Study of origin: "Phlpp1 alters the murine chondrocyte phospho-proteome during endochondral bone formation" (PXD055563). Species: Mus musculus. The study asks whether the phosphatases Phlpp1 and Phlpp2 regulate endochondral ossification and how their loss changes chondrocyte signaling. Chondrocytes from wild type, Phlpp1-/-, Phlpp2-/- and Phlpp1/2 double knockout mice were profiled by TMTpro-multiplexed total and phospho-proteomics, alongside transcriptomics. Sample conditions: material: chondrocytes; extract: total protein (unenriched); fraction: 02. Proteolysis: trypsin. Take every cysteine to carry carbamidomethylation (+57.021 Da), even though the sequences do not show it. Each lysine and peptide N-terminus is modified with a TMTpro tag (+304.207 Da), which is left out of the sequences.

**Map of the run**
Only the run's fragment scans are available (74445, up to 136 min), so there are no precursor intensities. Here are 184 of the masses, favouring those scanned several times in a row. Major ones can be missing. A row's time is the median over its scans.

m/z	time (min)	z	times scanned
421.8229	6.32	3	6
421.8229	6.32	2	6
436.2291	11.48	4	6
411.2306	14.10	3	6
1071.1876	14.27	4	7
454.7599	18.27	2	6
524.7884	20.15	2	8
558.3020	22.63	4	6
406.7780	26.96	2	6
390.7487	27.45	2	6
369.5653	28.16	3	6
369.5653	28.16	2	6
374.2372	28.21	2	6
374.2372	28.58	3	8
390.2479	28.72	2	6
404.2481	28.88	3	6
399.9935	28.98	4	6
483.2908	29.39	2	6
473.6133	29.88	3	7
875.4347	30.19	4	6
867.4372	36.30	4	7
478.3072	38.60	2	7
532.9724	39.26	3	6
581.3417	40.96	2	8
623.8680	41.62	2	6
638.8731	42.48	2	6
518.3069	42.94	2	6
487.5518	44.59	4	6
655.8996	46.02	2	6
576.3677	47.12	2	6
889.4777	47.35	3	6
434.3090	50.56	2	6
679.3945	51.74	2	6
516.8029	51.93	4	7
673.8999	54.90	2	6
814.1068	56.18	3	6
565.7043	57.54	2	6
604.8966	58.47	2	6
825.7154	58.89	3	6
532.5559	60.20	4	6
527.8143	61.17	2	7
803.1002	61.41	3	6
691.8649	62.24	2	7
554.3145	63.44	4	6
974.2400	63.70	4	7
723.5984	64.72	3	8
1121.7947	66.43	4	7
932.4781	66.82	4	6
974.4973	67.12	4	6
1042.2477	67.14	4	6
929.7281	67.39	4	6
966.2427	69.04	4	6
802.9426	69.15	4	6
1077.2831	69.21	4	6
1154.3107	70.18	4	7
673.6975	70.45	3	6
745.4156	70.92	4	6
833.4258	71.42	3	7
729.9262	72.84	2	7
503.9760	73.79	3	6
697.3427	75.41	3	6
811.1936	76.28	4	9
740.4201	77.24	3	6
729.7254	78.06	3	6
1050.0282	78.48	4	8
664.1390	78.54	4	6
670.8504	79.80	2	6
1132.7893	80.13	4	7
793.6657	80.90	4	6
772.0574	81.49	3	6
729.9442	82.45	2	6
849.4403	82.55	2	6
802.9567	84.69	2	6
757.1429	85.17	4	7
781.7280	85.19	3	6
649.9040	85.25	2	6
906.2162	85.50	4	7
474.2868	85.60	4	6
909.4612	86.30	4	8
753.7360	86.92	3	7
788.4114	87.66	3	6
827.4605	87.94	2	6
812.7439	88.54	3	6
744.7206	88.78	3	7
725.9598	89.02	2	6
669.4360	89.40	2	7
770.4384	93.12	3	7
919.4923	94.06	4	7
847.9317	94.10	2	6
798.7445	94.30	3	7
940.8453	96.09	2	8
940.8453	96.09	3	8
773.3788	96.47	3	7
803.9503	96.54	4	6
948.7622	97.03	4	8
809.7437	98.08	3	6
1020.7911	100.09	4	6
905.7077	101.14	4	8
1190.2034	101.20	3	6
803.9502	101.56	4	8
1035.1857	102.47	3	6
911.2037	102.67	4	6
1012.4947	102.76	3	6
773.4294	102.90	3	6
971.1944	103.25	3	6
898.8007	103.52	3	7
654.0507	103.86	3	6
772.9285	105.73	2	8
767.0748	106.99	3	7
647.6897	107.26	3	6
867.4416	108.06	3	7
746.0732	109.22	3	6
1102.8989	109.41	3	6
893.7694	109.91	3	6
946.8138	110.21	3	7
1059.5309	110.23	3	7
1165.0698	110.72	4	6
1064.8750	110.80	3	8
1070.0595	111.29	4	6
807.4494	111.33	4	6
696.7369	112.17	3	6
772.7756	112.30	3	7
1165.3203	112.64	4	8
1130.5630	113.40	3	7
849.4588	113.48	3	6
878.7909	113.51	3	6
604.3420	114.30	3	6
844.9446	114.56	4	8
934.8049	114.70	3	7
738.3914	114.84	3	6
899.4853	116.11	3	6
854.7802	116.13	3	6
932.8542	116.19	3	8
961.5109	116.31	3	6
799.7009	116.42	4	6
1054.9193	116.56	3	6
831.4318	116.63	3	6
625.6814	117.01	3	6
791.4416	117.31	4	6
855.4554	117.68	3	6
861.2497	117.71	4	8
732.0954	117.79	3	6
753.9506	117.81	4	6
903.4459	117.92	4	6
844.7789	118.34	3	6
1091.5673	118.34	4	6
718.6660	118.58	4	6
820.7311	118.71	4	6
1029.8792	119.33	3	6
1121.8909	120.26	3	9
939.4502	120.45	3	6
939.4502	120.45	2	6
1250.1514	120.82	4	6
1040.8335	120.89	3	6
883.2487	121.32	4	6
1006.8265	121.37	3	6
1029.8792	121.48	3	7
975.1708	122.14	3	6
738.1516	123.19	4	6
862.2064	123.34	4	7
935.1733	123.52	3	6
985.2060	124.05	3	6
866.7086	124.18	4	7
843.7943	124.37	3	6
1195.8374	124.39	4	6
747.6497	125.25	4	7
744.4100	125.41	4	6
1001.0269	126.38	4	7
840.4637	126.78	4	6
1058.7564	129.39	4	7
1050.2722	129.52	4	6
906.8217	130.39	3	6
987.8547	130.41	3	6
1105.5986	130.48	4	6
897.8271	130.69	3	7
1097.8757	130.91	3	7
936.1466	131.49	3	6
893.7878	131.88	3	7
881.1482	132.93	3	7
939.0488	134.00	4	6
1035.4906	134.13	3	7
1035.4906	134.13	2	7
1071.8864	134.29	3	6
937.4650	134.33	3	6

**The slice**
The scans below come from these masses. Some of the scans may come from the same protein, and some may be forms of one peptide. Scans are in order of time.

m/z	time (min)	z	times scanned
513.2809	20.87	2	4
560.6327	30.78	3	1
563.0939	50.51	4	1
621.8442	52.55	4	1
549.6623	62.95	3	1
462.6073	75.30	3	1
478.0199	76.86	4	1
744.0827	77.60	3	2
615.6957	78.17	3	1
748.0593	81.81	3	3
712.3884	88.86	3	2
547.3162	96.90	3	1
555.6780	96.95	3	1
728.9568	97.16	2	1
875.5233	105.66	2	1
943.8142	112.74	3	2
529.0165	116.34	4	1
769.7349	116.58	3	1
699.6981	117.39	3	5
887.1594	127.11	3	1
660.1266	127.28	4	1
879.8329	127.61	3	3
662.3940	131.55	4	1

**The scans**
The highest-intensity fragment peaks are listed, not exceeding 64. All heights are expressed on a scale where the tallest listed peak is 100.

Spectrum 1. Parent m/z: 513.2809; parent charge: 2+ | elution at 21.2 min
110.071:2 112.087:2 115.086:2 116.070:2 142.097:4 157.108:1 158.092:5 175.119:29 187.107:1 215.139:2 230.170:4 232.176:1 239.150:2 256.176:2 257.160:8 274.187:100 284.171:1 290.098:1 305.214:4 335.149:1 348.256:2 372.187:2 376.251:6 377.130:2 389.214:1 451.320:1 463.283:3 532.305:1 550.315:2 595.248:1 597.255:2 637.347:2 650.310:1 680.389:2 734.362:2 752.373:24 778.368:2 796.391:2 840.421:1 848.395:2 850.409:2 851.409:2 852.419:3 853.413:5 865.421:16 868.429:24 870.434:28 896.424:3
Rank 1: ASSSDVR 99%
Protein: Utrophin (Utrn, E9Q6R7)
Peak identities: 274.187 y2, 175.119 y1, 752.373 b5, 257.160 y2-NH3, 376.251 b1, 158.092 y1-NH3, 305.214 cleaved tag, 463.283 b2, 377.130 SSSD internal, 637.347 b4, 550.315 b3, 348.256 a1, 112.087 Imm-R-NH3, 256.176 y2-H2O, 372.187 y3-NH3, 734.362 b5-H2O, 290.098 SSD internal, 650.310 y6, 532.305 b3-H2O, 157.108 y1-H2O, 389.214 y3

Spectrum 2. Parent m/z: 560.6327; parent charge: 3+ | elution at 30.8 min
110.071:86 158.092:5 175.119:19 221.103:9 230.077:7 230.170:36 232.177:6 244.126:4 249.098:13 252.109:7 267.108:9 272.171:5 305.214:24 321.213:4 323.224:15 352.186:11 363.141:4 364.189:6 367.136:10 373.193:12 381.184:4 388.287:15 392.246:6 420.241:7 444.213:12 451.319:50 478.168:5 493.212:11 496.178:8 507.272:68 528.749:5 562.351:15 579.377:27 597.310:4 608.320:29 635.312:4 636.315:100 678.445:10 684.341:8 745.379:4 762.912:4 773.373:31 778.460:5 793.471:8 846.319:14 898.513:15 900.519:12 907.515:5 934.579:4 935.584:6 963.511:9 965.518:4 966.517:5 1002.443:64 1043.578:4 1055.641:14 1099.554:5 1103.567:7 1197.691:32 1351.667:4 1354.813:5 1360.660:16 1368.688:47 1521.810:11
Rank 1: SDEHNDVQK 99%
Protein: Utrophin (Utrn, E9Q6R7)
Peak identities: 636.315 b3, 110.071 Imm-H, 507.272 b2, 1002.443 b6, 451.319 y1, 773.373 b4, 608.320 a3, 579.377 y2, 305.214 cleaved tag, 562.351 y2-NH3, 249.098 EH-H2O internal, 444.213 b5 2+, 493.212 b6-NH3 2+, 367.136 HND internal, 678.445 y3, 267.108 EH internal, 793.471 y4, 496.178 DEHN internal, 230.077 ND internal, 252.109 HN internal, 392.246 b1, 907.515 y5, 745.379 a4

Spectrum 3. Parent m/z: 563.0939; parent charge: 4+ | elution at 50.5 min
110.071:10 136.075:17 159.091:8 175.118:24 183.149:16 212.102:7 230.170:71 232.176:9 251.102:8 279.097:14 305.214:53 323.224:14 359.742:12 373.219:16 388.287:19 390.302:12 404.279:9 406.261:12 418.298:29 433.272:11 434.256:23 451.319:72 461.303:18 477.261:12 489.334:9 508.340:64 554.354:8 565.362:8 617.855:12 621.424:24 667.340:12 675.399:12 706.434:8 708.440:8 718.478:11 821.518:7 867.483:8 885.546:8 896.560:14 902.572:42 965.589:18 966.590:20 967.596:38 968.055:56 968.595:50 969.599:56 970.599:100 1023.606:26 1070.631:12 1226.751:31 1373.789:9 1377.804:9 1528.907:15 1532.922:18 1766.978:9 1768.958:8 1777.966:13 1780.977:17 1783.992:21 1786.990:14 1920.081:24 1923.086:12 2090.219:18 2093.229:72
Rank 1: GDKNPNIPKPTR 99%
Protein: Carnitine O-palmitoyltransferase 1, liver isoform (Cpt1a, P97742)
Peak identities: 305.214 cleaved tag, 902.572 y5, 1226.751 y8, 1023.606 b4, 175.118 y1, 373.219 y3, 477.261 b2, 617.855 b6 2+, 885.546 y5-NH3

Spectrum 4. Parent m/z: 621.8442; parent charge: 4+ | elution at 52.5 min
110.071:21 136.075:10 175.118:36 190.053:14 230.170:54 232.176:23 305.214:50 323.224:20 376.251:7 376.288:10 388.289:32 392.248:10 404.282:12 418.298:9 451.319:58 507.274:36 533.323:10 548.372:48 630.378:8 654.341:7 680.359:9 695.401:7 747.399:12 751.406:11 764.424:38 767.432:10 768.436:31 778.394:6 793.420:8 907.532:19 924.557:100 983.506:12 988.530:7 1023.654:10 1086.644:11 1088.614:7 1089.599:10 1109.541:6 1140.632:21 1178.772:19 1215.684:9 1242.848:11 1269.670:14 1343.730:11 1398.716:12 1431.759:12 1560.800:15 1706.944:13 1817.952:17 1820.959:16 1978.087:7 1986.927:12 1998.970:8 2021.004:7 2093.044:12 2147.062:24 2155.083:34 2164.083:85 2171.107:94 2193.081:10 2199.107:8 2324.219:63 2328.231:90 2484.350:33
Rank 1: SDFKEESEPGYKR 99%
Protein: Glutamine--tRNA ligase (Qars1, Q8BML9)
Peak identities: 924.557 y5, 305.214 cleaved tag, 175.118 y1, 507.274 b2, 2484.350 precursor, 1140.632 y7, 907.532 y5-NH3, 1560.800 b8, 1269.670 y8, 1398.716 y9, 1431.759 b7, 1086.644 b4, 136.075 Imm-Y, 392.248 b1, 1215.684 b5, 654.341 b3, 695.401 DFK internal, 1978.087 y11

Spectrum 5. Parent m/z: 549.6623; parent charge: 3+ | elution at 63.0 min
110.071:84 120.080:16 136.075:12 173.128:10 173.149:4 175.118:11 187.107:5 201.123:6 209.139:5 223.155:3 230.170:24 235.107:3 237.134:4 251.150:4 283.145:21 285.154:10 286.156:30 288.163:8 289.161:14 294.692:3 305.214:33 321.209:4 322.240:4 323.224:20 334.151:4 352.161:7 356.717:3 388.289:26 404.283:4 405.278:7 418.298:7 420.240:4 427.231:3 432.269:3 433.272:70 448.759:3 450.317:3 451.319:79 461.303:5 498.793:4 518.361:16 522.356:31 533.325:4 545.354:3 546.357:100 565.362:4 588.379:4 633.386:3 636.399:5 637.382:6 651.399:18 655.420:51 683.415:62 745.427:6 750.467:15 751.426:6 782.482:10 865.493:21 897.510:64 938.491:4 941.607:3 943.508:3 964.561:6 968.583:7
Rank 1: QIHVDVEAK 99%
Protein: Utrophin (Utrn, E9Q6R7)
Peak identities: 546.357 b2, 110.071 Imm-H, 451.319 y1, 433.272 b1, 897.510 b5, 683.415 b3, 655.420 a3, 305.214 cleaved tag, 522.356 y2, 865.493 y5, 651.399 y3, 518.361 a2, 750.467 y4, 782.482 b4, 405.278 a1, 352.161 HVD internal, 964.561 y6, 209.139 HV-CO internal, 498.793 b6 2+, 237.134 HV internal, 251.150 IH internal, 223.155 IH-CO internal, 633.386 y3-H2O

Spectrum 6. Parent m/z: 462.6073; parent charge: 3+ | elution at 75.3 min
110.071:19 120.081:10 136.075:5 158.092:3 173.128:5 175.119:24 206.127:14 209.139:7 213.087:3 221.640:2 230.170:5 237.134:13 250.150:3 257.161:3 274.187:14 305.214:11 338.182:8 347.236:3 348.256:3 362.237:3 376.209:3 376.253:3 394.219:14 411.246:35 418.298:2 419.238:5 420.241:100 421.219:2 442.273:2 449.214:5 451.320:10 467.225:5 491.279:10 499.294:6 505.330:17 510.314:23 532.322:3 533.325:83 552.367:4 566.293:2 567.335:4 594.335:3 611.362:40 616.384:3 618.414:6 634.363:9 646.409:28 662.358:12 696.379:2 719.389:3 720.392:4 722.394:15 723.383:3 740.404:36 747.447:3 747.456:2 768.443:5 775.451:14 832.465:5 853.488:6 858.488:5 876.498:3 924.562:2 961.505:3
Rank 1: DLLETVHVR 99%
Protein: Utrophin (Utrn, E9Q6R7)
Peak identities: 420.241 b1, 533.325 b2, 611.362 y5, 740.404 y6, 411.246 y3, 646.409 b3, 175.119 y1, 510.314 y4, 110.071 Imm-H, 505.330 a2, 722.394 y6-H2O, 206.127 y3 2+, 394.219 y3-NH3, 775.451 b4, 274.187 y2, 237.134 VH internal, 305.214 cleaved tag, 338.182 TVH internal, 209.139 VH-CO internal, 853.488 y7, 618.414 a3, 858.488 b5-H2O, 467.225 ETVH internal, 723.383 y6-NH3, 594.335 y5-NH3, 158.092 y1-NH3, 876.498 b5, 257.161 y2-NH3, 747.456 a4

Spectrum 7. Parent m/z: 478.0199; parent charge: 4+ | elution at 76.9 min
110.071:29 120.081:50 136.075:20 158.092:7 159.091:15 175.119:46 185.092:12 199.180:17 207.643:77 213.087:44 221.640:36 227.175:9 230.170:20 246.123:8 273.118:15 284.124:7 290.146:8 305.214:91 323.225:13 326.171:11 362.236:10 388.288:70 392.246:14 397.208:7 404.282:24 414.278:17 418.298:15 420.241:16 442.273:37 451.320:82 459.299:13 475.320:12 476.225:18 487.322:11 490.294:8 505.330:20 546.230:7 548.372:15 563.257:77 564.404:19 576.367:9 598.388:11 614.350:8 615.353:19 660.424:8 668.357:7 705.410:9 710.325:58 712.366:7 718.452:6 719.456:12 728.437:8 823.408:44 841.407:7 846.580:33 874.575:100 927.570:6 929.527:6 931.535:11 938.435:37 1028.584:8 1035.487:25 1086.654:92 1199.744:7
Rank 1: HKPDLFSWDR 99%
Protein: Utrophin (Utrn, E9Q6R7)
Peak identities: 874.575 b2, 1086.654 b4, 305.214 cleaved tag, 563.257 y4, 710.325 y5, 120.081 Imm-F, 175.119 y1, 823.408 y6, 213.087 PD internal, 938.435 y7, 442.273 b1, 221.640 b1 2+, 846.580 a2, 110.071 Imm-H, 1035.487 y8, 476.225 y3, 414.278 a1, 273.118 y2-NH3, 159.091 Imm-W, 185.092 PD-CO internal, 326.171 PDL internal, 290.146 y2, 1199.744 b5, 546.230 y4-NH3, 158.092 y1-NH3

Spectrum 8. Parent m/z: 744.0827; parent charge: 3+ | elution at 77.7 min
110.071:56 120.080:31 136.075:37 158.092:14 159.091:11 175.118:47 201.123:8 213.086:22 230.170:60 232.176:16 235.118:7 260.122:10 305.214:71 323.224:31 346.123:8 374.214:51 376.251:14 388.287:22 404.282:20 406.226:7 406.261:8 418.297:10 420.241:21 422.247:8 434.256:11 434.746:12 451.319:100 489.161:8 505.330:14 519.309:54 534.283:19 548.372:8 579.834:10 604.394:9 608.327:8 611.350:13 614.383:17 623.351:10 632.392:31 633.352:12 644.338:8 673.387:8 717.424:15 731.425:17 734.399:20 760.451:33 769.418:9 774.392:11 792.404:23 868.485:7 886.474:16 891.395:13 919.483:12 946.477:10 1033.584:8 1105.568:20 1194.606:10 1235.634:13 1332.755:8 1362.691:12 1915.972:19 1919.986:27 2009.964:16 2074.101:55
Rank 1: EKEYSVLNAVDQAR 99%
Protein: Utrophin (Utrn, E9Q6R7)
Peak identities: 305.214 cleaved tag, 374.214 y3, 175.118 y1, 136.075 Imm-Y, 886.474 y8, 158.092 y1-NH3, 1235.634 y11, 434.256 b1, 623.351 b5 2+, 579.834 b4 2+, 406.261 a1

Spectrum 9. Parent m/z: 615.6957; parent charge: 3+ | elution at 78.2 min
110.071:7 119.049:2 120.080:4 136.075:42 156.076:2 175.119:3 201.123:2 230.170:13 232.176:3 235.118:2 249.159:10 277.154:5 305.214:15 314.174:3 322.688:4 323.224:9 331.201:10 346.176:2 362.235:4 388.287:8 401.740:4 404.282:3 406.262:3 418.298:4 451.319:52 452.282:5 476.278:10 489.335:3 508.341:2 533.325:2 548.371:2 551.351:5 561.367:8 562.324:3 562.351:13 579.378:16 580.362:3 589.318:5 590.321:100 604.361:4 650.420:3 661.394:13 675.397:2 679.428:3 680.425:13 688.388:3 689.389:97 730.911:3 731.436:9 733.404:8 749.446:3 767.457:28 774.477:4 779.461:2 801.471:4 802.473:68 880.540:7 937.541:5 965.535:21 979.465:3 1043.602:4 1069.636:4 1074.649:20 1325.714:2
Rank 1: GNNVLYISTQK 99%
Protein: U6 snRNA-associated Sm-like protein LSm6 (Lsm6, P62313)
Peak identities: 590.321 b3, 689.389 b4, 802.473 b5, 451.319 y1, 136.075 Imm-Y, 767.457 y4, 965.535 b6, 579.378 y2, 305.214 cleaved tag, 680.425 y3, 661.394 a4, 562.351 y2-NH3, 476.278 b2, 249.159 LY-CO internal, 561.367 y2-H2O, 880.540 y5, 937.541 a6, 277.154 LY internal, 362.235 b1, 774.477 a5, 1043.602 y6, 562.324 a3, 749.446 y4-H2O, 201.123 IS internal

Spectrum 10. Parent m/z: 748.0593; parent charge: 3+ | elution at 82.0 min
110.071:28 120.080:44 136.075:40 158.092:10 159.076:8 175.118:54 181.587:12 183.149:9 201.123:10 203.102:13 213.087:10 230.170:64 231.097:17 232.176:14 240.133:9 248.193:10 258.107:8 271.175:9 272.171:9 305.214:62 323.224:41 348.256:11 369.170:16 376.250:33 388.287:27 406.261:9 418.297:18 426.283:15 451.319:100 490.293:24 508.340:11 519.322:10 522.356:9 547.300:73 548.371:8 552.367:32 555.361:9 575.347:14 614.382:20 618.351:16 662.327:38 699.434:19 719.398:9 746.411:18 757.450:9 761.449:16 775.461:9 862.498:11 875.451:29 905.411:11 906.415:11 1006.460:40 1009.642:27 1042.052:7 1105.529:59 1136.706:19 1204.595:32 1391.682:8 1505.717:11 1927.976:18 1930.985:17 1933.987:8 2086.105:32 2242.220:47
Rank 1: ANQQETEQFYFTK 99%
Protein: SLIT-ROBO Rho GTPase-activating protein 2 (Srgap2, Q91Z67)
Peak identities: 451.319 y1, 305.214 cleaved tag, 120.080 Imm-F, 136.075 Imm-Y, 376.250 b1, 552.367 y2, 875.451 b5, 490.293 b2, 699.434 y3, 746.411 b4, 618.351 b3, 862.498 y4, 348.256 a1
Looks chimeric with: KNWVVTGADDMQIR (3+), giving 175.118 y1, 547.300 y4, 662.327 y5, 905.411 y8, 1006.460 y9, 1105.529 y10, 1136.706 b4, 1204.595 y11

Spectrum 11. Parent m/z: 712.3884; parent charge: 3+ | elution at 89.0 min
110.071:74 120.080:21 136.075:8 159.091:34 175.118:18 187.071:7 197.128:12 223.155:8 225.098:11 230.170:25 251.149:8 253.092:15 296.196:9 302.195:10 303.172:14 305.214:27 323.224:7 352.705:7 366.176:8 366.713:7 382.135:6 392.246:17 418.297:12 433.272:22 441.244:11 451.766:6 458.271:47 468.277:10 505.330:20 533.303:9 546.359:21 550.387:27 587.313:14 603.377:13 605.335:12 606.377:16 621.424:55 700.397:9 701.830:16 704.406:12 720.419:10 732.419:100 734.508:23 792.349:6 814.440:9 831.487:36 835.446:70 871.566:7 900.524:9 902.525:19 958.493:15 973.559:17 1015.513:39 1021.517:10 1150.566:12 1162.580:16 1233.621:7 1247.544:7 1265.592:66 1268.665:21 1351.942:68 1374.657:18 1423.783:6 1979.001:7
Rank 1: QLGEVAAFGGSNIEPSVR 99%
Protein: Utrophin (Utrn, E9Q6R7)
Peak identities: 732.419 b4, 458.271 y4, 1015.513 y10, 831.487 b5, 305.214 cleaved tag, 433.272 b1, 120.080 Imm-F, 546.359 b2, 902.525 b6, 175.118 y1, 973.559 b7, 1162.580 y11, 958.493 y9, 587.313 y5, 603.377 b3, 441.244 y4-NH3, 814.440 y7, 700.397 y6, 1233.621 y12
Looks chimeric with: SLTNDWEDHLAVK (3+), giving 505.330 b2, 550.387 y2, 606.377 b3, 621.424 y3, 720.419 b4, 734.508 y4, 835.446 b5, 871.566 y5, 1150.566 b7, 1265.592 b8

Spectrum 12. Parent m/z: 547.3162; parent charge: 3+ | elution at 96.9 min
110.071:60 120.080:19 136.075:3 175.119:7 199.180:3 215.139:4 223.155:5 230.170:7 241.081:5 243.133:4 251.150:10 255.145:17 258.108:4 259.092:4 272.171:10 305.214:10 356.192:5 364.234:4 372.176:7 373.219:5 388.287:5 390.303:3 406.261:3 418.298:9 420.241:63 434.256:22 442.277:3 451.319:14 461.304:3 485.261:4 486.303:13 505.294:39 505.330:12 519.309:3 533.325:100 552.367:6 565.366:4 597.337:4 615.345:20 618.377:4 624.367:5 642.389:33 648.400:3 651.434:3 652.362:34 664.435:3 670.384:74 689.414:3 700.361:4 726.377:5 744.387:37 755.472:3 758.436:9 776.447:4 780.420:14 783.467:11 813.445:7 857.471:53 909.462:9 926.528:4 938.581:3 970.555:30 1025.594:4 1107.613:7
Rank 1: DLHLLEEITPR 99%
Protein: Utrophin (Utrn, E9Q6R7)
Peak identities: 533.325 b2, 670.384 b3, 420.241 b1, 110.071 Imm-H, 857.471 y7, 744.387 y6, 642.389 a3, 970.555 y8, 615.345 y5, 255.145 y2-NH3, 486.303 y4, 505.330 a2, 783.467 b4, 272.171 y2, 251.150 LH internal, 305.214 cleaved tag, 1107.613 y9, 175.119 y1, 372.176 LEE internal, 241.081 EE-H2O internal, 223.155 LH-CO internal, 726.377 y6-H2O, 373.219 y3, 356.192 y3-NH3, 243.133 LE internal, 259.092 EE internal, 597.337 y5-H2O, 215.139 IT internal, 1025.594 b6, 485.261 LLEE internal, 364.234 LHL internal, 755.472 a4

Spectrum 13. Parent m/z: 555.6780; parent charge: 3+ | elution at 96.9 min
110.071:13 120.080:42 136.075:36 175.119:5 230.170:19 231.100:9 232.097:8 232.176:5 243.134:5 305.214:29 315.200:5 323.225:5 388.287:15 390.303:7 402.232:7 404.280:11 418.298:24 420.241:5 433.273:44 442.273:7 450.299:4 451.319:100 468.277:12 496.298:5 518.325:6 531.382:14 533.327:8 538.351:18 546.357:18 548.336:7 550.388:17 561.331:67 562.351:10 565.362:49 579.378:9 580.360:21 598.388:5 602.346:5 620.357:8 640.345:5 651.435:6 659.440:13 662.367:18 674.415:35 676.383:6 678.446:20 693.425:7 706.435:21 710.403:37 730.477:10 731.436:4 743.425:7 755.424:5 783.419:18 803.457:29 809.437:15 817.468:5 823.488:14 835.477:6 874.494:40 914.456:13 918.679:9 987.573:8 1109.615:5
Rank 1: QQLEALLNK 99%
Protein: N-alpha-acetyltransferase 38, NatC auxiliary subunit (Naa38, Q9D2U5)
Peak identities: 451.319 y1, 561.331 b2, 565.362 y2, 433.273 b1, 874.494 b5, 674.415 b3, 305.214 cleaved tag, 803.457 b4, 678.446 y3, 987.573 b6, 548.336 y2-NH3

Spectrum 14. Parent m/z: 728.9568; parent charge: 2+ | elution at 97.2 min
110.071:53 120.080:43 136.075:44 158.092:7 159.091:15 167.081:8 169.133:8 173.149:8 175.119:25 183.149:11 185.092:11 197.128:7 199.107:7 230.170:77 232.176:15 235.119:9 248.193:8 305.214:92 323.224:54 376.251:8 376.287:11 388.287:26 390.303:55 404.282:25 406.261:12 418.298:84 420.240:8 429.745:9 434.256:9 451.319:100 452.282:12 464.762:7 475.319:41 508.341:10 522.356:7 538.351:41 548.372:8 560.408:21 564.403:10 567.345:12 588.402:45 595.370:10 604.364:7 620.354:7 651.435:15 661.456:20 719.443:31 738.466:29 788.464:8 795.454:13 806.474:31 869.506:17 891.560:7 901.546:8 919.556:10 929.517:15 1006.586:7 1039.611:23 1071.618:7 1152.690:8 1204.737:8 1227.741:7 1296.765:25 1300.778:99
Rank 1: IGLMSLSK 99%
Protein: Utrophin (Utrn, E9Q6R7)
Peak identities: 451.319 y1, 305.214 cleaved tag, 418.298 b1, 390.303 a1, 588.402 b3, 475.319 b2, 538.351 y2, 719.443 b4, 806.474 b5, 738.466 y4, 1039.611 y7, 560.408 a3, 869.506 y5, 651.435 y3, 919.556 b6, 788.464 b5-H2O, 901.546 b6-H2O, 891.560 a6, 1006.586 b7

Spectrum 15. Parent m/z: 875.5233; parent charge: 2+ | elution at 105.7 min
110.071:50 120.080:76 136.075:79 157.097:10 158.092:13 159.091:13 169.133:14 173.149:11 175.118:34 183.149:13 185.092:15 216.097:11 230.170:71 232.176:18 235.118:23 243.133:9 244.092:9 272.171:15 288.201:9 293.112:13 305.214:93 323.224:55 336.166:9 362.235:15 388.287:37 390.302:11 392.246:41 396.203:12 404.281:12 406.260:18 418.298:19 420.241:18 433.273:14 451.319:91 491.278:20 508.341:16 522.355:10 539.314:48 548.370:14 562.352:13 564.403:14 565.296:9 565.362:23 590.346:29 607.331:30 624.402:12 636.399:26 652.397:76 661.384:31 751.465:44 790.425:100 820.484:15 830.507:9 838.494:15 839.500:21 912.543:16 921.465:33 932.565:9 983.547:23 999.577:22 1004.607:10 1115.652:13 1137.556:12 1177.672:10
Rank 1: SFLVSYIANK 99%
Protein: Glutamine--tRNA ligase (Qars1, Q8BML9)
Peak identities: 305.214 cleaved tag, 451.319 y1, 136.075 Imm-Y, 652.397 b3, 120.080 Imm-F, 539.314 b2, 751.465 b4, 392.246 b1, 636.399 y3, 983.547 b6-H2O, 565.362 y2, 999.577 y6, 912.543 y5, 820.484 b5-H2O, 838.494 b5, 624.402 a3

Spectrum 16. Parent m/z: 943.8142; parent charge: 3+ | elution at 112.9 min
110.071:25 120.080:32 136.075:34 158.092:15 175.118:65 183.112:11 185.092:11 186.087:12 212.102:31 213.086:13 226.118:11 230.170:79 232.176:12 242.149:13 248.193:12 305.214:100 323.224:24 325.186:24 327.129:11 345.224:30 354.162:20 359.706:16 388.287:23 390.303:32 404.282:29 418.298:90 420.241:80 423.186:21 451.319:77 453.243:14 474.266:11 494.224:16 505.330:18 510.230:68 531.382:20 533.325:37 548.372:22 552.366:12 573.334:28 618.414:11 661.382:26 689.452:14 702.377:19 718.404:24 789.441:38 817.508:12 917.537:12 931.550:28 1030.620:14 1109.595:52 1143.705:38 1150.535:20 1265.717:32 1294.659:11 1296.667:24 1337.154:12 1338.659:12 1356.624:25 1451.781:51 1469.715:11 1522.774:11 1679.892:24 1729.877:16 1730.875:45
Rank 1: DLQGAMDDLDADMKEVEAVR 99%
Protein: Utrophin (Utrn, E9Q6R7)
Peak identities: 305.214 cleaved tag, 420.241 b1, 175.118 y1, 1451.781 y10, 789.441 b5, 533.325 b2, 1265.717 y8, 345.224 y3, 573.334 y5, 661.382 b3, 1679.892 y12, 718.404 b4, 1150.535 b8, 702.377 y6, 505.330 a2, 158.092 y1-NH3, 474.266 y4

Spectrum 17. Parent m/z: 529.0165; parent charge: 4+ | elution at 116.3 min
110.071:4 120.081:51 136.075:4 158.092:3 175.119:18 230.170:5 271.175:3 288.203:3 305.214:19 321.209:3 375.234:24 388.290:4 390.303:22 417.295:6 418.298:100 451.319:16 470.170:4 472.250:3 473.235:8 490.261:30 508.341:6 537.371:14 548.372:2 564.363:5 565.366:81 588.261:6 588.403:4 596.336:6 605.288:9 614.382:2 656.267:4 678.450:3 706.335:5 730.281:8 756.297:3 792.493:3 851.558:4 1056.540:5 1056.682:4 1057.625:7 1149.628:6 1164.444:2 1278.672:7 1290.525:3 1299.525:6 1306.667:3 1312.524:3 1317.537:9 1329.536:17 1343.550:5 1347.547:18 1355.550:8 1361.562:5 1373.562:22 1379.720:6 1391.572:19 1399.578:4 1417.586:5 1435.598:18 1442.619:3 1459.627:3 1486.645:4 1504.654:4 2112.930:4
Rank 1: LFIGGLSFETTDDSLR with a calcium ion in place of two protons (+37.947 Da); the site is not settled 90%
Protein: Heterogeneous nuclear ribonucleoprotein A3 (Hnrnpa3, Q8BG05)
Peak identities: 418.298 b1, 565.366 b2, 120.081 Imm-F, 490.261 y4, 375.234 y3, 390.303 a1, 305.214 cleaved tag, 175.119 y1, 1435.598 y13, 537.371 a2, 605.288 y5, 473.235 y4-NH3, 1278.672 a9, 588.261 y5-NH3, 1417.586 y13-H2O, 1361.562 y12-NH3, 706.335 y6, 288.203 y2, 792.493 b5, 1306.667 b9, 158.092 y1-NH3, 271.175 y2-NH3, 472.250 y4-H2O, 678.450 b3

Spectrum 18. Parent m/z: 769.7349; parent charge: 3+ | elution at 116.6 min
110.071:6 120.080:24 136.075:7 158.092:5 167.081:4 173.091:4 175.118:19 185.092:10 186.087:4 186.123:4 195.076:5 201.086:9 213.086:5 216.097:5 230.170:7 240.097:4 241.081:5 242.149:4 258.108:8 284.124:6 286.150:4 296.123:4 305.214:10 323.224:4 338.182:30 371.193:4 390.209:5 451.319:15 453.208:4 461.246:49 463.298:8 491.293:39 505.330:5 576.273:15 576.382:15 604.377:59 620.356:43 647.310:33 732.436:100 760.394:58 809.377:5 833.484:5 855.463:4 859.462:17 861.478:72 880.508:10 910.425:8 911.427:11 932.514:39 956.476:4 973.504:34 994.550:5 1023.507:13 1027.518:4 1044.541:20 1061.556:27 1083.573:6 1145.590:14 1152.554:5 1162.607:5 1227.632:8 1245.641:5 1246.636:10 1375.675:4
Rank 1: WLQEAETTANVLADASQR 99%
Protein: Utrophin (Utrn, E9Q6R7)
Peak identities: 732.436 b3, 861.478 b4, 604.377 b2, 760.394 y7, 461.246 y4, 491.293 b1, 932.514 b5, 973.504 y9, 647.310 y6, 1061.556 b6, 1044.541 y10, 175.118 y1, 859.462 y8, 576.382 a2, 576.273 y5, 1145.590 y11, 1246.636 y12, 305.214 cleaved tag, 201.086 EA internal, 463.298 a1, 258.108 QE internal, 216.097 SQ internal, 158.092 y1-NH3, 833.484 a4, 1162.607 b7, 390.209 y3, 1245.641 b8-H2O, 371.193 LQE internal, 173.091 TA internal, 286.150 y2-NH3, 186.087 AN internal, 956.476 y9-NH3, 240.097 QE-H2O internal, 1027.518 y10-NH3, 242.149 LQ internal, 1375.675 y13
Looks chimeric with: SLDLFNCEITNLEDYR (3+), giving 338.182 y2, 453.208 y3, 505.330 b2, 620.356 b3, 809.377 y6, 880.508 b5, 910.425 y7, 994.550 b6, 1023.507 y8, 1152.554 y9

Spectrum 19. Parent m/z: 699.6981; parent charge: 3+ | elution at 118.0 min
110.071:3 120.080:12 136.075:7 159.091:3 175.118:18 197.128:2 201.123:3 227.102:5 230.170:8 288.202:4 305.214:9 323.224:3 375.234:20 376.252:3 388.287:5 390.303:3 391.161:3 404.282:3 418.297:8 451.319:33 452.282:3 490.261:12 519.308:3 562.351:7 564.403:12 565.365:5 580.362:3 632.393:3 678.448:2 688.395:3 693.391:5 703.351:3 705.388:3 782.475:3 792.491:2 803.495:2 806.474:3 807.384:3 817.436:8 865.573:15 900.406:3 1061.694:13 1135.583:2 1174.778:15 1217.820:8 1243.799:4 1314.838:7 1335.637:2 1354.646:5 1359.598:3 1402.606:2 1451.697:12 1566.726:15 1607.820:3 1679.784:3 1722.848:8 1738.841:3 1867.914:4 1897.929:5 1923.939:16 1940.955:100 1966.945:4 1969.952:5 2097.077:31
Compared with scan 17, the neutral mass is about 15.96 Da lighter. The peaks in common include scan 17's b1, b2, b3, b5, y1, y2, y3 and y4.
Rank 1: LFIGGLSFETTDDSLR with a sodium ion in place of a proton (+21.982 Da); the site is not settled 90%
Protein: Heterogeneous nuclear ribonucleoprotein A3 (Hnrnpa3, Q8BG05)
Peak identities: 2097.077 precursor, 375.234 y3, 175.118 y1, 490.261 y4, 120.080 Imm-F, 305.214 cleaved tag, 418.297 b1, 1722.848 b13, 565.365 b2, 288.202 y2, 807.384 y7, 1679.784 y15, 1607.820 b12, 390.303 a1, 678.448 b3, 1402.606 y13-NH3, 792.491 b5

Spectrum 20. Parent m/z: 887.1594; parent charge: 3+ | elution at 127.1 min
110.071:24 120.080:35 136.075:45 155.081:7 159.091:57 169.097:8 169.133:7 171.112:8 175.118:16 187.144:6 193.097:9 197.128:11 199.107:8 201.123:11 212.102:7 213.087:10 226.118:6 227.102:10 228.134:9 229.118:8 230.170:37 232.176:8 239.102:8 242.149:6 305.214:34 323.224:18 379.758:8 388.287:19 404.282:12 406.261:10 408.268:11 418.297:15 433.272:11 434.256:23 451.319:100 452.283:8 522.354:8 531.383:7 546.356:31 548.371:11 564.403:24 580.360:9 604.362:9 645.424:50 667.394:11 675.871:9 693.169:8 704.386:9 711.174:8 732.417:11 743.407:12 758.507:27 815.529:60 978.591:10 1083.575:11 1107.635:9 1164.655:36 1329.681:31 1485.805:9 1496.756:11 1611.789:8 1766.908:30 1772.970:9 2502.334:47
Rank 1: ELGQTLIDGGILDDIISEK + a sodium ion in place of a proton (+21.982 Da) (site open) 40%
Protein: Utrophin (Utrn, E9Q6R7), if the peptide is right
Peak identities: 451.319 y1, 305.214 cleaved tag, 1766.908 b14, 434.256 b1, 743.407 y11 2+, 667.394 y3, 732.417 b4, 406.261 a1, 604.362 b3, 1485.805 y11, 580.360 y2

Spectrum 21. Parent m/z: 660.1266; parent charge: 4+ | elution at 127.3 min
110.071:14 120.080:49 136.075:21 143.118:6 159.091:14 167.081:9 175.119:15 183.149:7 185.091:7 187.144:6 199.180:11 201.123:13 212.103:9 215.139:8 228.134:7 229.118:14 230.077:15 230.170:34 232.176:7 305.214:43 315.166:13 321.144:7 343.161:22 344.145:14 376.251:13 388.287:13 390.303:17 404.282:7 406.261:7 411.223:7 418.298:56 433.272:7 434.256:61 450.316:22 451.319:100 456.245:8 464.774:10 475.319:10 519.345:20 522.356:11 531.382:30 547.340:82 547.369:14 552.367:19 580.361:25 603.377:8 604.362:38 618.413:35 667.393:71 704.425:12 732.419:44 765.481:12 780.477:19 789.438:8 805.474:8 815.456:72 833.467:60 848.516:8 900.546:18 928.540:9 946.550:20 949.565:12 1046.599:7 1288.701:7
Rank 1: ELGQTLIDGGILDDIISEK 99%
Protein: Utrophin (Utrn, E9Q6R7)
Peak identities: 451.319 y1, 547.340 b2, 815.456 b5-H2O, 667.393 y3, 434.256 b1, 833.467 b5, 732.419 b4, 305.214 cleaved tag, 604.362 b3, 580.361 y2, 343.161 IDGG internal, 946.550 b6, 519.345 a2, 780.477 y4, 230.077 DGG internal, 344.145 LDD internal, 229.118 ID internal, 201.123 IS internal, 704.425 a4, 928.540 b6-H2O, 215.139 TL internal, 805.474 a5, 228.134 GGI internal, 1288.701 b10, 406.261 a1, 187.144 TL-CO internal

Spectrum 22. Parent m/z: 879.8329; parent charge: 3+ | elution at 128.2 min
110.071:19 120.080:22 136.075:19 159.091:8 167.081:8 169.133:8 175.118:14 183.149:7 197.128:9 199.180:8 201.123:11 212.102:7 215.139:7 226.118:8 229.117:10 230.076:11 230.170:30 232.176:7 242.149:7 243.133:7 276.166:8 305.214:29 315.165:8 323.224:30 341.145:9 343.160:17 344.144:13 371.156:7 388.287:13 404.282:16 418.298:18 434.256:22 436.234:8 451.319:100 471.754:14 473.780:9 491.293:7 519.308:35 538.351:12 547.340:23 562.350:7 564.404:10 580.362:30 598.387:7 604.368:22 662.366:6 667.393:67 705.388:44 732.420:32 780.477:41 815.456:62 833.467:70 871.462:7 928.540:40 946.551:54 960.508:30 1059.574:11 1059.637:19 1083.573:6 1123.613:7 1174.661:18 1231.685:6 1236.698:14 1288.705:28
The same neutral mass as scan 21, at another charge. The peaks in common include scan 21's b4, b5, b6, b10, y1, y2, y3 and y4.
Rank 1: ELGQTLIDGGILDDIISEK 99%
Protein: Utrophin (Utrn, E9Q6R7)
Peak identities: 451.319 y1, 833.467 b5, 667.393 y3, 815.456 b5-H2O, 946.551 b6, 780.477 y4, 928.540 b6-H2O, 732.420 b4, 580.362 y2, 305.214 cleaved tag, 1288.705 b10, 547.340 b2, 434.256 b1, 1059.637 b7, 1174.661 b8, 343.160 IDGG internal, 1236.698 y8, 344.144 LDD internal, 230.076 DGG internal, 201.123 IS internal, 229.117 ID internal, 197.128 TL-H2O internal, 562.350 y2-H2O, 1123.613 y7, 215.139 TL internal, 1231.685 b9

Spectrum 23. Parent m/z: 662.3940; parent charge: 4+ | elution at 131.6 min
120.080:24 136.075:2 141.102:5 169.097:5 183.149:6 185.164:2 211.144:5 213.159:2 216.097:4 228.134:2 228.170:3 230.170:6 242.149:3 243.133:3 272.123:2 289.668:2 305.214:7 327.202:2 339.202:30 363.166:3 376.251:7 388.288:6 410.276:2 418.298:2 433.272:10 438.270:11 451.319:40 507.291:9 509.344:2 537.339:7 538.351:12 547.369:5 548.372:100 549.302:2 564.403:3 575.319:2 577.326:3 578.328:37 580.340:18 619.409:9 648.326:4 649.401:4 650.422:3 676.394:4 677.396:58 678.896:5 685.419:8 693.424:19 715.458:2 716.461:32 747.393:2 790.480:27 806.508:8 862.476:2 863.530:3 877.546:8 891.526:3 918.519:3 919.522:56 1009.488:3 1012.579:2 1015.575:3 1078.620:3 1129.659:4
Rank 1: AMAVLEPLQVVITNFPAPK 99%
Protein: Glutamine--tRNA ligase (Qars1, Q8BML9)
Peak identities: 548.372 y2, 677.396 b4, 919.522 b6, 451.319 y1, 578.328 b3, 716.461 y4, 339.202 PLQ internal, 790.480 b5, 120.080 Imm-F, 438.270 PLQV internal, 507.291 b2, 619.409 y3, 537.339 PLQVV internal, 376.251 b1, 305.214 cleaved tag, 183.149 PL-CO internal, 141.102 PA-CO internal, 211.144 PL internal, 169.097 PA internal, 1129.659 b8, 649.401 a4, 216.097 TN internal, 243.133 LE internal, 650.422 PLQVVI internal, 363.166 TNF internal, 863.530 y5, 1078.620 y7, 891.526 a6, 242.149 LQ internal, 228.134 QV internal, 327.202 QVV internal, 185.164 VL-CO internal, 213.159 VL internal

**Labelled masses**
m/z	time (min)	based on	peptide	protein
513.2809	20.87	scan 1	ASSSDVR	Utrn
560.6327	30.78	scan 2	SDEHNDVQK	Utrn
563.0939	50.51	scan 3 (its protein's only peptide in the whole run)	GDKNPNIPKPTR	Cpt1a (rests on one peptide)
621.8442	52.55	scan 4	SDFKEESEPGYKR	Qars1
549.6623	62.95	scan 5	QIHVDVEAK	Utrn
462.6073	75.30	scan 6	DLLETVHVR	Utrn
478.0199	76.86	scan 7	HKPDLFSWDR	Utrn
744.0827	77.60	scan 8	EKEYSVLNAVDQAR	Utrn
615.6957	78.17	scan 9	GNNVLYISTQK	Lsm6
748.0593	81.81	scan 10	ANQQETEQFYFTK	Srgap2
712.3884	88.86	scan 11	QLGEVAAFGGSNIEPSVR	Utrn
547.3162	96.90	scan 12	DLHLLEEITPR	Utrn
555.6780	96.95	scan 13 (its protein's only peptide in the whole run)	QQLEALLNK	Naa38 (rests on one peptide)
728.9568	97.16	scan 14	IGLMSLSK	Utrn
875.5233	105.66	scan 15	SFLVSYIANK	Qars1
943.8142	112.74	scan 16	DLQGAMDDLDADMKEVEAVR	Utrn
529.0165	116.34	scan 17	LFIGGLSFETTDDSLR with a calcium ion in place of two protons (+37.947 Da); the site is not settled	Hnrnpa3
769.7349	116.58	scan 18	WLQEAETTANVLADASQR	Utrn
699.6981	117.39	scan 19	LFIGGLSFETTDDSLR and a sodium ion in place of a proton (+21.982 Da), position not fixed by the fragments	Hnrnpa3
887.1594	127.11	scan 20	ELGQTLIDGGILDDIISEK and a sodium ion in place of a proton (+21.982 Da), position not fixed by the fragments (only a guess)	Utrn, if the peptide is right
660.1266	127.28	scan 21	ELGQTLIDGGILDDIISEK	Utrn
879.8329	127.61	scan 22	ELGQTLIDGGILDDIISEK	Utrn
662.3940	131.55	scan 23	AMAVLEPLQVVITNFPAPK	Qars1

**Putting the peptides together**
- Scans 1, 2, 5, 6, 7, 8, 11, 12, 14, 16, 18, 21 and 22: 12 peptides of Utrophin (Utrn, E9Q6R7). These scans cover residues 26-34, 192-201, 651-659, 681-689, 1007-1017, 1292-1310, 2295-2301, 2456-2473, 2609-2622, 2693-2712, 2956-2963 and 3002-3019 of its 3430 residues. Scan 20 may belong here too.
- Scans 4, 15 and 23: 3 peptides of Glutamine--tRNA ligase (Qars1, Q8BML9). These scans cover residues 70-79, 568-586 and 617-629 of its 775 residues.